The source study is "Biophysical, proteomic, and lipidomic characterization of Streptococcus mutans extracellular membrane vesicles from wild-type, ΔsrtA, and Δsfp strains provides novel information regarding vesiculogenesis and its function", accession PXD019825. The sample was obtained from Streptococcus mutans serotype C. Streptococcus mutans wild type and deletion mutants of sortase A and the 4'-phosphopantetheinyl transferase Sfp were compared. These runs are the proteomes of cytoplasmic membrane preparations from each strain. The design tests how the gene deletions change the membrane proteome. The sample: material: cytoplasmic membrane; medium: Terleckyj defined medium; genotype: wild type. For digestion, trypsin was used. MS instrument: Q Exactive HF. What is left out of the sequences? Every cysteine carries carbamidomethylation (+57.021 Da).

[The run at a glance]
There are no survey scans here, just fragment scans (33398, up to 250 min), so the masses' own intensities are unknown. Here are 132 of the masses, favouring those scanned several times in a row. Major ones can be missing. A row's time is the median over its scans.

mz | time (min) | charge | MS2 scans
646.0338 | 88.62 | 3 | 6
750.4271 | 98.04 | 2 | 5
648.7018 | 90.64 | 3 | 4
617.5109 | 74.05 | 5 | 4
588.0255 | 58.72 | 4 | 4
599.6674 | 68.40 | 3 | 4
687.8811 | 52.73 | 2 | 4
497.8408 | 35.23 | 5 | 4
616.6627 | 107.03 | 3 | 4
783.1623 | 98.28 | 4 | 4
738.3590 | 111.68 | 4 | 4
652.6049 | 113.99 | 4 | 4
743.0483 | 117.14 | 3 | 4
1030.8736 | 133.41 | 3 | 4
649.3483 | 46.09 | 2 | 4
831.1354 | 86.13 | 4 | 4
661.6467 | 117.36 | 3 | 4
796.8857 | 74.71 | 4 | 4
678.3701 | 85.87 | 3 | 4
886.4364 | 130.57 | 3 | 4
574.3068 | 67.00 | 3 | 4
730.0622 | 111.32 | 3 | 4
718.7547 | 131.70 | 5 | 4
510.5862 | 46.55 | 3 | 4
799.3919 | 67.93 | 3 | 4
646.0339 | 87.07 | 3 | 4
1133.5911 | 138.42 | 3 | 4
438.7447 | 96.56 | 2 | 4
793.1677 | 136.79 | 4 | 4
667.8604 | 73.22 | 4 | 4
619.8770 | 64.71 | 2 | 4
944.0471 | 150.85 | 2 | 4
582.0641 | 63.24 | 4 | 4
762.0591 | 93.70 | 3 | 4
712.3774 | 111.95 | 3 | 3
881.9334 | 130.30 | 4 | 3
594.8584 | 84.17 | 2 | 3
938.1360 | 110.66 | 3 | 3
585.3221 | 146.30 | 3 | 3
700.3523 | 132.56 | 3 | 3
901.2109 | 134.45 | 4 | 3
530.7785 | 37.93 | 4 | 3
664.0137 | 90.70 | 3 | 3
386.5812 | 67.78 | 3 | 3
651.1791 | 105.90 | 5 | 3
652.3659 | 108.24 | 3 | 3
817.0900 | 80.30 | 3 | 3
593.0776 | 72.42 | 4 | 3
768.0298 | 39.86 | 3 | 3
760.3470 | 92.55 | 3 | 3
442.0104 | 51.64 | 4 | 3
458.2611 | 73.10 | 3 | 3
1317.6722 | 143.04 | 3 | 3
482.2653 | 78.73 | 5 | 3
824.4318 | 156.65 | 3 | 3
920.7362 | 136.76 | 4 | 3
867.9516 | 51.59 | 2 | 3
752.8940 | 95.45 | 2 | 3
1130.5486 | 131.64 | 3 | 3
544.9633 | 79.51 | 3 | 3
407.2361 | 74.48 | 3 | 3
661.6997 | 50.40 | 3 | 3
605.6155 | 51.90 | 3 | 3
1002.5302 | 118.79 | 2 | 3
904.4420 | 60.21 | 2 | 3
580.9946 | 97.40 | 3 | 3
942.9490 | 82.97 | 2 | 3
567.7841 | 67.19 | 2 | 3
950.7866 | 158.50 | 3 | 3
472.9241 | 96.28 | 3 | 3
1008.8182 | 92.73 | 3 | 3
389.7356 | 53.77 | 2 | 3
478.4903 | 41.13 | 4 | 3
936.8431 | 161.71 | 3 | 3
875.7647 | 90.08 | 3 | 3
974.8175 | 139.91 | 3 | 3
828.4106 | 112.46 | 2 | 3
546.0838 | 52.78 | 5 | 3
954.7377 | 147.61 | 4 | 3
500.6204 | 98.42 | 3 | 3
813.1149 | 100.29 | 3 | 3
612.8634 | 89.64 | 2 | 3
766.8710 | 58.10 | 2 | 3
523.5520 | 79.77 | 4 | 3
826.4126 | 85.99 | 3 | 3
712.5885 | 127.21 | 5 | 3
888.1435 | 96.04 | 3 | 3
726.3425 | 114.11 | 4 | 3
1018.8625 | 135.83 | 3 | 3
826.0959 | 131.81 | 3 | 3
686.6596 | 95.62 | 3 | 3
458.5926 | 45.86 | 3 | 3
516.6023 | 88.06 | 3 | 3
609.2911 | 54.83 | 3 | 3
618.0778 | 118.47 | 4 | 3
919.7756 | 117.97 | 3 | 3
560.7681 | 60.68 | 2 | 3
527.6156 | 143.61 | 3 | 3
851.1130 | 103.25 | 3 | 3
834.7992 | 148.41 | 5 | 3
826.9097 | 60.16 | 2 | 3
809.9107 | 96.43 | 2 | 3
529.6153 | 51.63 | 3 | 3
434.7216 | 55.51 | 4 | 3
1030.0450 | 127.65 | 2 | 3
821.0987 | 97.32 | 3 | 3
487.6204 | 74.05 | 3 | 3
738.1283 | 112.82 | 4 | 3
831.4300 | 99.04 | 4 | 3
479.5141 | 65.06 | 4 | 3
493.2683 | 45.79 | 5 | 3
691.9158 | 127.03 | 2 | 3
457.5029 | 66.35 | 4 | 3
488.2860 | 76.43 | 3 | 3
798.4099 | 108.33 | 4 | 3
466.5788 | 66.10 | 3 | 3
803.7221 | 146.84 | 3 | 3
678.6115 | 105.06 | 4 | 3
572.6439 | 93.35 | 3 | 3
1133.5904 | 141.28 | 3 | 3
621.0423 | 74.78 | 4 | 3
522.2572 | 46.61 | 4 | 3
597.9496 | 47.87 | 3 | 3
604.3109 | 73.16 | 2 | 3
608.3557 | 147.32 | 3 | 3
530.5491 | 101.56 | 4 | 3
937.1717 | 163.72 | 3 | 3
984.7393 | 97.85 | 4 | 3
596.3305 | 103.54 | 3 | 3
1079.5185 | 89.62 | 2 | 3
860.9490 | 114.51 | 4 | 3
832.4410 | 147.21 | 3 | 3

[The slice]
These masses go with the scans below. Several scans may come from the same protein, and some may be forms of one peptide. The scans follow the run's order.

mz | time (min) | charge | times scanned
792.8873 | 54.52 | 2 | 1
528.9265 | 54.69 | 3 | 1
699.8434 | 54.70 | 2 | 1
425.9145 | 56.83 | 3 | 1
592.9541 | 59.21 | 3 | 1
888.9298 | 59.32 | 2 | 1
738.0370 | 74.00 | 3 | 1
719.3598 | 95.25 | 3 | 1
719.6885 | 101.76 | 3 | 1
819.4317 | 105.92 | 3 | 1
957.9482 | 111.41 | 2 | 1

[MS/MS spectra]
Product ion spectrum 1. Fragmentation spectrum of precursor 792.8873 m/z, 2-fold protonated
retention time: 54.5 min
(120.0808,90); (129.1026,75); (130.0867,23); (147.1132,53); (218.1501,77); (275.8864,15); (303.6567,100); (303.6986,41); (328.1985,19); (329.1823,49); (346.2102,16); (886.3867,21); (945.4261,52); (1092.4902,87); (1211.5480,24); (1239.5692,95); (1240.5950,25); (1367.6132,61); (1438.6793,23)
Interpreted peaks: 147.1132 [y1], 218.1501 [y2], 346.2102 [y3], 945.4261 [b8], 1092.4902 [b9], 1239.5692 [b10], 1367.6132 [b11], 1438.6793 [b12], 129.1026 [y1-H2O], 130.0867 [y1-NH3], 328.1985 [y3-H2O], 329.1823 [y3-NH3], 120.0808 [F immonium]
Peptide matches:
1. TNTDRVEEFFQAK, highly likely
Source protein: Global transcriptional regulator CodY (codY, P59388)

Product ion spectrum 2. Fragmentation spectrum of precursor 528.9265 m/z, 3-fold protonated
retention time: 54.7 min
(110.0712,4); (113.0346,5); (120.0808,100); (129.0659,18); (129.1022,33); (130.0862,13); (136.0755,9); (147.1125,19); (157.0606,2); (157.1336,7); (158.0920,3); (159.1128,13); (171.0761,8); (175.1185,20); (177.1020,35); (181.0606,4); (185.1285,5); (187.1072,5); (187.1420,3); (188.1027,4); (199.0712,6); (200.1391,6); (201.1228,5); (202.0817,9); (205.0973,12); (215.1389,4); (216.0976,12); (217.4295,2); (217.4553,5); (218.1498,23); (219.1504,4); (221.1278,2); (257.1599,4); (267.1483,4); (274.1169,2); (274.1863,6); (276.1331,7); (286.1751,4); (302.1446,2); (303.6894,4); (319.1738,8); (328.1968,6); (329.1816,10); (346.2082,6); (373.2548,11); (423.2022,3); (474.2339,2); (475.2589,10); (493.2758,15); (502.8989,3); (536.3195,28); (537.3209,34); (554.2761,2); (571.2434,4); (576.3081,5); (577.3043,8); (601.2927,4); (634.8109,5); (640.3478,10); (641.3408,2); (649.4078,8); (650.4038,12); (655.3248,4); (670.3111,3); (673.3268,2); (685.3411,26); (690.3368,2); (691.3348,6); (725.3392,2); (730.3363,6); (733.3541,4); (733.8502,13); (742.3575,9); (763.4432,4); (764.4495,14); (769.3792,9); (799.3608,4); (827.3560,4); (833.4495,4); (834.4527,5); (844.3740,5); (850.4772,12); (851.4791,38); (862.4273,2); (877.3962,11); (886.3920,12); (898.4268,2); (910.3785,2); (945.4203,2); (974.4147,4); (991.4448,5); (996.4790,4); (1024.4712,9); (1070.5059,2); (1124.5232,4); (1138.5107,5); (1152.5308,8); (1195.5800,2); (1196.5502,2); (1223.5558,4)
Same neutral mass as scan 1, at another charge and at about the same time. Shared peaks include scan 1's b8, y1, y2 and y3.
Interpreted peaks: 147.1125 [y1], 218.1498 [y2], 346.2082 [y3], 493.2758 [y4], 640.3478 [y5], 769.3792 [y6], 898.4268 [y7], 577.3043 [y9^2+], 634.8109 [y10^2+], 685.3411 [y11^2+], 742.3575 [y12^2+], 216.0976 [b2], 945.4203 [b8], 129.1022 [y1-H2O], 130.0862 [y1-NH3], 200.1391 [y2-H2O], 201.1228 [y2-NH3], 328.1968 [y3-H2O], 329.1816 [y3-NH3], 733.3541 [y12-H2O^2+], 733.8502 [y12-NH3^2+], 199.0712 [b2-NH3], 571.2434 [b5-NH3], 670.3111 [b6-NH3], 799.3608 [b7-NH3], 188.1027 [a2], 423.2022 [FFQ internal], 120.0808 [F immonium], 219.1504 [y2 13C]
Peptide matches:
1. TNTDRVEEFFQAK, almost certain
Source protein: Global transcriptional regulator CodY (codY, P59388)

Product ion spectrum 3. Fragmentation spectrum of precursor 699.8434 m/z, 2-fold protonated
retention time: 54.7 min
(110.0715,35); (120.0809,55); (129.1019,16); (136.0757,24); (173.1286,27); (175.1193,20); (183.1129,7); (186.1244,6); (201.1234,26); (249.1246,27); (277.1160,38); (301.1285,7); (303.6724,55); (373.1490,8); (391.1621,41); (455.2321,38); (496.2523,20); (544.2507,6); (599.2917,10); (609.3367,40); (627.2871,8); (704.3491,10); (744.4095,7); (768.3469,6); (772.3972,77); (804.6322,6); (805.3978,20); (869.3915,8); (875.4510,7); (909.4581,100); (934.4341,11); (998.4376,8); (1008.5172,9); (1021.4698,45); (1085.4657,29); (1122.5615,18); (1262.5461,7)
Interpreted peaks: 175.1193 [y1], 496.2523 [y4], 609.3367 [y5], 772.3972 [y6], 909.4581 [y7], 455.2321 [y7^2+], 1008.5172 [y8], 1122.5615 [y9], 277.1160 [b2], 391.1621 [b3], 627.2871 [b5], 373.1490 [b3-H2O], 249.1246 [a2], 599.2917 [a5], 301.1285 [HY internal], 110.0715 [H immonium], 120.0809 [F immonium], 136.0757 [Y immonium]
Peptide matches:
1. FENVHYLSFSR, almost certain
Source protein: Glycosyltransferase family 2 protein (IGS65_003960, I6L8M3)
Apparently also in the isolation window: ISISETGNQM[Oxidation]FR [z=2] - 201.1234 [b2], 768.3469 [y6], 869.3915 [y7], 998.4376 [y8], 1085.4657 [y9]

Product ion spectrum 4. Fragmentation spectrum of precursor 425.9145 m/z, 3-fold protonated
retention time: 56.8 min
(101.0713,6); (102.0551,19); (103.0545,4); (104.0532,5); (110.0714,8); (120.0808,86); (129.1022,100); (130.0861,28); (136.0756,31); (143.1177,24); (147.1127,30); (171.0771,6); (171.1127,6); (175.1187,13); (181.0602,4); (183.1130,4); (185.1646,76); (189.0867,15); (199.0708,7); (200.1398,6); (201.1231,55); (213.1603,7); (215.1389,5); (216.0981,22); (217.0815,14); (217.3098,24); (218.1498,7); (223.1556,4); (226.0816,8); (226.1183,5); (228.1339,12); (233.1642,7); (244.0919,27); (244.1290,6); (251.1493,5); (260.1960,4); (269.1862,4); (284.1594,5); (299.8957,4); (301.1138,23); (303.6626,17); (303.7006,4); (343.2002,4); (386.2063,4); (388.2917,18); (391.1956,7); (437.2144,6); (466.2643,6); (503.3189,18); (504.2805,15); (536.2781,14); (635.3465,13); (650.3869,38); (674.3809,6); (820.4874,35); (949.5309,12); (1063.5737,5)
Interpreted peaks: 147.1127 [y1], 260.1960 [y2], 388.2917 [y3], 503.3189 [y4], 650.3869 [y5], 820.4874 [y7], 949.5309 [y8], 1063.5737 [y9], 213.1603 [b2], 129.1022 [y1-H2O], 130.0861 [y1-NH3], 466.2643 [y8-H2O^2+], 185.1646 [a2], 301.1138 [NEG internal], 391.1956 [FDK internal], 504.2805 [IFDK internal], 102.0551 [E immonium], 120.0808 [F immonium]
Peptide matches:
1. VINEGIFDKLK, almost certain
Source protein: Global transcriptional regulator CodY (codY, P59388)

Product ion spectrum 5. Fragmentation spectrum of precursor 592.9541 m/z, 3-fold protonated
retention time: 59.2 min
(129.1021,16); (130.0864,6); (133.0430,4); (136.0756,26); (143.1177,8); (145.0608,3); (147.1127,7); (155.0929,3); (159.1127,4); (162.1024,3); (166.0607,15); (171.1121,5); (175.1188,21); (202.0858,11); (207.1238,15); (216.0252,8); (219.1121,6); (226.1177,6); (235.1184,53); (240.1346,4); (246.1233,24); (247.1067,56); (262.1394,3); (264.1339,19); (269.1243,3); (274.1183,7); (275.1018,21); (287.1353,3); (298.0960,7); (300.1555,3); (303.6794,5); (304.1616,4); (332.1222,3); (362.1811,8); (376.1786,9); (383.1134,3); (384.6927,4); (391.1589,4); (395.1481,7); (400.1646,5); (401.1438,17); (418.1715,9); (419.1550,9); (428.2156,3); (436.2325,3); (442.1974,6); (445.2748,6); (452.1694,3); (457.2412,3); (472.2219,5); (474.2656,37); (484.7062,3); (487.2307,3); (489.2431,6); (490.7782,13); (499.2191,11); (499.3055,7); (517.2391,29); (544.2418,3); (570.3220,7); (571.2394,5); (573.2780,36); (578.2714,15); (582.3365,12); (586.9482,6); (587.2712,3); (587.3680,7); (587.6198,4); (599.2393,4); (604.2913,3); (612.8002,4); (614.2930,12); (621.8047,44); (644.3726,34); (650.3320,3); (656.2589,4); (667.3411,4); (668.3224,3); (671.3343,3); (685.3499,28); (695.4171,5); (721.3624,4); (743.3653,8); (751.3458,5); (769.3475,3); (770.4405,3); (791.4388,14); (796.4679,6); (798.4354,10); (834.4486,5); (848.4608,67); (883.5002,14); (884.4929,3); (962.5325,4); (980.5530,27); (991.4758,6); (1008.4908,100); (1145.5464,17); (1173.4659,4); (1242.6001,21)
Interpreted peaks: 175.1188 [y1], 304.1616 [y2], 474.2656 [y4], 644.3726 [y6], 791.4388 [y7], 848.4608 [y8], 1008.4908 [y9], 1145.5464 [y10], 573.2780 [y10^2+], 1242.6001 [y11], 621.8047 [y11^2+], 671.3343 [y12^2+], 743.3653 [y14^2+], 287.1353 [y2-NH3], 457.2412 [y4-NH3], 570.3220 [y5-NH3], 612.8002 [y11-H2O^2+], 274.1183 [b2-H2O], 275.1018 [b2-NH3], 332.1222 [b3-NH3], 418.1715 [b4-H2O], 419.1550 [b4-NH3], 517.2391 [b5-H2O], 614.2930 [b6-H2O], 751.3458 [b7-H2O], 376.1786 [b7-H2O^2+], 484.7062 [b9-H2O^2+], 1173.4659 [b11-NH3], 264.1339 [a2], 586.9482 [precursor-H2O^3+], 587.2712 [precursor-NH3^3+], 143.1177 [GL-CO internal], 145.0608 [GS internal], 171.1121 [GL internal], 207.1238 [PH-CO internal], 235.1184 [PH internal], 298.0960 [HC internal], 300.1555 [GLE internal], 395.1481 [PHC internal], 452.1694 [PHCG internal], 599.2393 [PHCGF internal], 656.2589 [PHCGFG internal], 133.0430 [C(cam) immonium], 136.0756 [Y immonium]
Peptide matches:
1. QYGSVPHCGFGLGLER, almost certain
Source protein: Asparagine--tRNA ligase (asnS, Q8DTM2)

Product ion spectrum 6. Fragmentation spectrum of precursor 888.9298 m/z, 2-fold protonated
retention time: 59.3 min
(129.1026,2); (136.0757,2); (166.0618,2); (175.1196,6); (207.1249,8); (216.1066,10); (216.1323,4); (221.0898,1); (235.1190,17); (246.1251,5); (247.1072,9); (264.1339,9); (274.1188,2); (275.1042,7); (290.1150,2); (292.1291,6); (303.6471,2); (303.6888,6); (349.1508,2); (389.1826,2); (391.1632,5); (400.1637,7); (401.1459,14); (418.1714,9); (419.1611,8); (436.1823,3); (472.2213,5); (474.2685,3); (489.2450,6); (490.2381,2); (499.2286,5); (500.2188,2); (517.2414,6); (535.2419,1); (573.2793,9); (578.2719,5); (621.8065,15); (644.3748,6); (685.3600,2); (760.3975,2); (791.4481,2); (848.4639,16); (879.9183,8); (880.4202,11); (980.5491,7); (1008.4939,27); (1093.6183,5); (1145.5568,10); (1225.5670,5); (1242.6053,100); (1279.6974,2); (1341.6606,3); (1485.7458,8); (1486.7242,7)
Same neutral mass as scan 5, in a different charge state and at about the same time. The peaks in common include that scan's y6, y7, y8, y9, y10, y10^2+, y11 and y11^2+.
Interpreted peaks: 175.1196 [y1], 474.2685 [y4], 644.3748 [y6], 791.4481 [y7], 848.4639 [y8], 1008.4939 [y9], 1145.5568 [y10], 573.2793 [y10^2+], 1242.6053 [y11], 621.8065 [y11^2+], 1341.6606 [y12], 1485.7458 [y14], 292.1291 [b2], 349.1508 [b3], 436.1823 [b4], 1225.5670 [y11-NH3], 274.1188 [b2-H2O], 275.1042 [b2-NH3], 418.1714 [b4-H2O], 419.1611 [b4-NH3], 517.2414 [b5-H2O], 264.1339 [a2], 879.9183 [precursor-H2O^2+], 880.4202 [precursor-NH3^2+], 207.1249 [PH-CO internal], 235.1190 [PH internal], 136.0757 [Y immonium]
Peptide matches:
1. QYGSVPHCGFGLGLER, almost certain
Source protein: Asparagine--tRNA ligase (asnS, Q8DTM2)

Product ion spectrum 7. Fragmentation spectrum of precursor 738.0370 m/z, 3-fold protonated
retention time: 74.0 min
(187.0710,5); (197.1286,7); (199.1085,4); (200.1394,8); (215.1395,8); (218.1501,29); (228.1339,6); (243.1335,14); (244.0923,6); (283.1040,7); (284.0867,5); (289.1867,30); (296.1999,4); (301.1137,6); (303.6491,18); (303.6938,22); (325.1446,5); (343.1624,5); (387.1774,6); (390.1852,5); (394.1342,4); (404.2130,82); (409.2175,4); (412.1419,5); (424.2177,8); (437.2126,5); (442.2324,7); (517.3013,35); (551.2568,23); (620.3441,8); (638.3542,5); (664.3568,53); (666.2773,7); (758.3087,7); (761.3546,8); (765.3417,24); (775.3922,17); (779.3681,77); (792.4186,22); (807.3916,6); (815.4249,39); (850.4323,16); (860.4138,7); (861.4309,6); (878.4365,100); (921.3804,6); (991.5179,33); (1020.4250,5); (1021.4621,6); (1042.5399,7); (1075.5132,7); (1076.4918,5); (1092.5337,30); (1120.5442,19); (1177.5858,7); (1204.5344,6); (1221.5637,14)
Interpreted peaks: none made
Peptide matches: no confident match

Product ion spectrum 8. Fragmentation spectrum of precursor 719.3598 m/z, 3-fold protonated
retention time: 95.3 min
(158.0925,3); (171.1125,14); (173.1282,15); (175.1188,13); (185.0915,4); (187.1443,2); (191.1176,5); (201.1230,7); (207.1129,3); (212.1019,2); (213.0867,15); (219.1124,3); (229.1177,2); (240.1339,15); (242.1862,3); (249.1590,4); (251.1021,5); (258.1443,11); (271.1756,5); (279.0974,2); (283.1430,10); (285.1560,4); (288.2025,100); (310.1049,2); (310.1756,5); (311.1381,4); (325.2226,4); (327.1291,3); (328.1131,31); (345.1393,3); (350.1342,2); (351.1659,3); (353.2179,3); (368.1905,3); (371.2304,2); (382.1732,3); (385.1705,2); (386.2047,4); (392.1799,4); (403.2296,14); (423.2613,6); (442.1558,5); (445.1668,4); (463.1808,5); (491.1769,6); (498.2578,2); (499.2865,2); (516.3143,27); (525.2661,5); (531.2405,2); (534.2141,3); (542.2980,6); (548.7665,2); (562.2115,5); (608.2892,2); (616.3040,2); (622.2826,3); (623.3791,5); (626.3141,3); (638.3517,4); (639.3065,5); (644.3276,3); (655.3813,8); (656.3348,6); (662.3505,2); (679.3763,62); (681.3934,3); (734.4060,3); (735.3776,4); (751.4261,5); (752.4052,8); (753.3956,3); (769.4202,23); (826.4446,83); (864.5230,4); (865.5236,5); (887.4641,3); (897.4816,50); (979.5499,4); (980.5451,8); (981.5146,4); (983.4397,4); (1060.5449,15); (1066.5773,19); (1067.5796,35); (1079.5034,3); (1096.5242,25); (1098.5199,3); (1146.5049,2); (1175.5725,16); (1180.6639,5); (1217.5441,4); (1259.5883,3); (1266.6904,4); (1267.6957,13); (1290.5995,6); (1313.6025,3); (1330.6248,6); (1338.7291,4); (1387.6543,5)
Interpreted peaks: 175.1188 [y1], 288.2025 [y2], 403.2296 [y3], 516.3143 [y4], 679.3763 [y5], 826.4446 [y6], 897.4816 [y7], 1060.5449 [y8], 1175.5725 [y9], 1290.5995 [y10], 1387.6543 [y11], 242.1862 [b2], 371.2304 [b3], 542.2980 [b5], 655.3813 [b6], 769.4202 [b7], 1096.5242 [b10], 548.7665 [b10^2+], 1259.5883 [b11], 1330.6248 [b12], 158.0925 [y1-NH3], 271.1756 [y2-NH3], 386.2047 [y3-NH3], 499.2865 [y4-NH3], 662.3505 [y5-NH3], 353.2179 [b3-H2O], 525.2661 [b5-NH3], 638.3517 [b6-NH3], 1079.5034 [b10-NH3], 1313.6025 [b12-NH3], 185.0915 [PD-CO internal], 191.1176 [AF-CO internal], 201.1230 [LD-CO internal], 212.1019 [NP internal], 213.0867 [PD internal], 219.1124 [AF internal], 229.1177 [LD internal], 251.1021 [DY-CO internal], 279.0974 [DY internal], 283.1430 [FY-CO internal], 285.1560 [NGL internal], 311.1381 [FY internal], 327.1291 [NPD internal], 328.1131 [PDD internal], 350.1342 [DYA internal], 382.1732 [YAF internal], 392.1799 [YLD internal], 442.1558 [NPDD internal], 491.1769 [PDDY internal], 562.2115 [PDDYA internal]
Peptide matches:
1. IKENGLNPDDYAFYLDLR, almost certain
Source protein: Asparagine--tRNA ligase (asnS, Q8DTM2)
Apparently also in the isolation window: VASISDLQSILYK [z=2] - 171.1125 [b2], 258.1443 [b3], 310.1756 [y2], 423.2613 [y3], 623.3791 [y5], 864.5230 [y7], 979.5499 [y8], 1066.5773 [y9], 1266.6904 [y11]

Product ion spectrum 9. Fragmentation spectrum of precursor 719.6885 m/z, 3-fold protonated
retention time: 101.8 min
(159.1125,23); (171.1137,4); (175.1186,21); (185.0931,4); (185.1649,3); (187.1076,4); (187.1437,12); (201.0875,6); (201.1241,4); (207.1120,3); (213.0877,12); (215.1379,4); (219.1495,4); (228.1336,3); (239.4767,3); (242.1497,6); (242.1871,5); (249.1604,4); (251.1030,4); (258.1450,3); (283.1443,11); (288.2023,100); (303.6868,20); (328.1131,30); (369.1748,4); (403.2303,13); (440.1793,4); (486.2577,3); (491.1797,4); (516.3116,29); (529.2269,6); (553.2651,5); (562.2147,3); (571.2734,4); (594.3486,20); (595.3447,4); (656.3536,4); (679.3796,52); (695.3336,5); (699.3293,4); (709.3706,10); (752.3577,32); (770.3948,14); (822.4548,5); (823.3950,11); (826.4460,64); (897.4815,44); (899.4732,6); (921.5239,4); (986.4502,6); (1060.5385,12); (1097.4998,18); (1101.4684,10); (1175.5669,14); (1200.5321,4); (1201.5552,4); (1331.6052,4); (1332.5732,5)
Against scan 8, the neutral mass is about 0.99 Da heavier. Shared peaks include that scan's y2, y3, y4, y5, y6, y7, y8 and y9. Moved by the same mass: scan 8's b6 to 656.3536, b7 to 770.3948, b10 to 1097.4998, b12 to 1331.6052.
Interpreted peaks: 175.1186 [y1], 288.2023 [y2], 403.2303 [y3], 516.3116 [y4], 679.3796 [y5], 826.4460 [y6], 897.4815 [y7], 1060.5385 [y8], 1175.5669 [y9], 242.1871 [b2], 486.2577 [b4], 656.3536 [b6], 770.3948 [b7], 1097.4998 [b10], 1331.6052 [b12], 171.1137 [GL internal], 185.0931 [PD-CO internal], 213.0877 [PD internal], 228.1336 [LN internal], 258.1450 [KE internal], 328.1131 [PDD internal], 491.1797 [PDDY internal], 562.2147 [PDDYA internal]
Peptide matches:
1. IKEN[Deamidated]GLNPDDYAFYLDLR, highly likely
Source protein: Asparagine--tRNA ligase (asnS, Q8DTM2)

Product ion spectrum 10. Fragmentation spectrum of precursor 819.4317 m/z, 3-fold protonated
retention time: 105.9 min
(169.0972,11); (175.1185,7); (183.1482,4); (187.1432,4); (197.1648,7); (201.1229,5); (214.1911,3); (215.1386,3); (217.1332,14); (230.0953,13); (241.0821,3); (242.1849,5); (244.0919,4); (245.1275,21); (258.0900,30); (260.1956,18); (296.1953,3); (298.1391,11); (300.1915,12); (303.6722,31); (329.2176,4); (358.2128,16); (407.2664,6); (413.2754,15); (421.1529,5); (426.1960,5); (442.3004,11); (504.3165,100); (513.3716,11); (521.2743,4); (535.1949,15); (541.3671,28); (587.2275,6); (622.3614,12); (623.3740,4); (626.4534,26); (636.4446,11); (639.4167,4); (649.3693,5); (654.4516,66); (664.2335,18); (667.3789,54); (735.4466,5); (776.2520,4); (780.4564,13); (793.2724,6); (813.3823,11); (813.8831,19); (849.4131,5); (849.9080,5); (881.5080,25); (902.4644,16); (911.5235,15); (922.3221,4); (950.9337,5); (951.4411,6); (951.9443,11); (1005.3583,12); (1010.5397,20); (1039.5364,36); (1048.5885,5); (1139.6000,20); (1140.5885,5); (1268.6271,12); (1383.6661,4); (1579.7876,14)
Interpreted peaks: 260.1956 [y2], 407.2664 [y3], 504.3165 [y4], 667.3789 [y5], 780.4564 [y6], 881.5080 [y7], 1010.5397 [y8], 1139.6000 [y9], 1268.6271 [y10], 242.1849 [b2], 329.2176 [b3], 442.3004 [b4], 541.3671 [b5], 654.4516 [b6], 911.5235 [b8], 636.4446 [b6-H2O], 214.1911 [a2], 513.3716 [a5], 626.4534 [a6], 187.1432 [TI-CO internal], 201.1229 [LS internal], 215.1386 [TI internal], 217.1332 [PF-CO internal], 230.0953 [PC-CO internal], 244.0919 [NE internal], 245.1275 [PF internal], 258.0900 [PC internal], 300.1915 [SIV internal], 358.2128 [PFL internal], 413.2754 [LSIV internal], 421.1529 [PCY internal], 521.2743 [IYPF internal], 535.1949 [PCYN internal], 664.2335 [PCYNE internal]
Peptide matches:
1. KLSIVIPCYNEEETIYPFLK, almost certain
Source protein: Glycosyltransferase family 2 protein (IGS65_003960, I6L8M3)

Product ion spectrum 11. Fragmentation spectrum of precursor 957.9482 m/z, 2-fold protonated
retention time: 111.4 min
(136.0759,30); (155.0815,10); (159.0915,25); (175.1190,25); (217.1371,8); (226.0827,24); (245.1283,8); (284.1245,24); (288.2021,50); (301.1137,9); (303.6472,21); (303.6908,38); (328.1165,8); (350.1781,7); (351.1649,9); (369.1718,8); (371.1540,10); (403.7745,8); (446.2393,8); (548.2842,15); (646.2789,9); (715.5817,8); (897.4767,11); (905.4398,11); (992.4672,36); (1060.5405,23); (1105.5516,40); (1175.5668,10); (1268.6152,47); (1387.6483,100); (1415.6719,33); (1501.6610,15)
Against scan 8, this peptide measures about 241.18 Da lighter. The peaks in common include scan 8's y1, y2, y7, y8, y9 and y11. Moved by the same mass: scan 8's b5 to 301.1137 (b3 here).
Interpreted peaks: 175.1190 [y1], 288.2021 [y2], 897.4767 [y7], 1060.5405 [y8], 1175.5668 [y9], 1387.6483 [y11], 301.1137 [b3], 226.0827 [b2-H2O], 136.0759 [Y immonium]
Peptide matches:
1. ENGLNPDDYAFYLDLR, highly likely
Source protein: Asparagine--tRNA ligase (asnS, Q8DTM2)

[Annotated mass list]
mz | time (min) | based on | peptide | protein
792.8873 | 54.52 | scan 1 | TNTDRVEEFFQAK | codY
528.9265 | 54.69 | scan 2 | TNTDRVEEFFQAK | codY
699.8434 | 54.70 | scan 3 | FENVHYLSFSR | Glycosyltransferase family 2 protein (I6L8M3)
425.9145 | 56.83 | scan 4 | VINEGIFDKLK | codY
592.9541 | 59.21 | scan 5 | QYGSVPHCGFGLGLER | asnS
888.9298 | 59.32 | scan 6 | QYGSVPHCGFGLGLER | asnS
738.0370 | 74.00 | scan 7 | unlabelled | -
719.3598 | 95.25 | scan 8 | IKENGLNPDDYAFYLDLR | asnS
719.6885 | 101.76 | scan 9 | IKEN[Deamidated]GLNPDDYAFYLDLR | asnS
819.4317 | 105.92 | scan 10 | KLSIVIPCYNEEETIYPFLK | Glycosyltransferase family 2 protein (I6L8M3)
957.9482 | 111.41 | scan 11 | ENGLNPDDYAFYLDLR | asnS

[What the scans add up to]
- Scans 1, 2 and 4: 2 peptides of Global transcriptional regulator CodY (codY, P59388). These scans cover residues 61-73 and 248-258 of its 261 residues.
- Scans 3 and 10: 2 peptides of Glycosyltransferase family 2 protein (IGS65_003960, I6L8M3). These scans cover residues 3-22 and 61-71 of its 308 residues.
- Scans 5, 6, 8, 9 and 11: 3 peptides of Asparagine--tRNA ligase (asnS, Q8DTM2). These scans cover residues 389-422 of its 448 residues.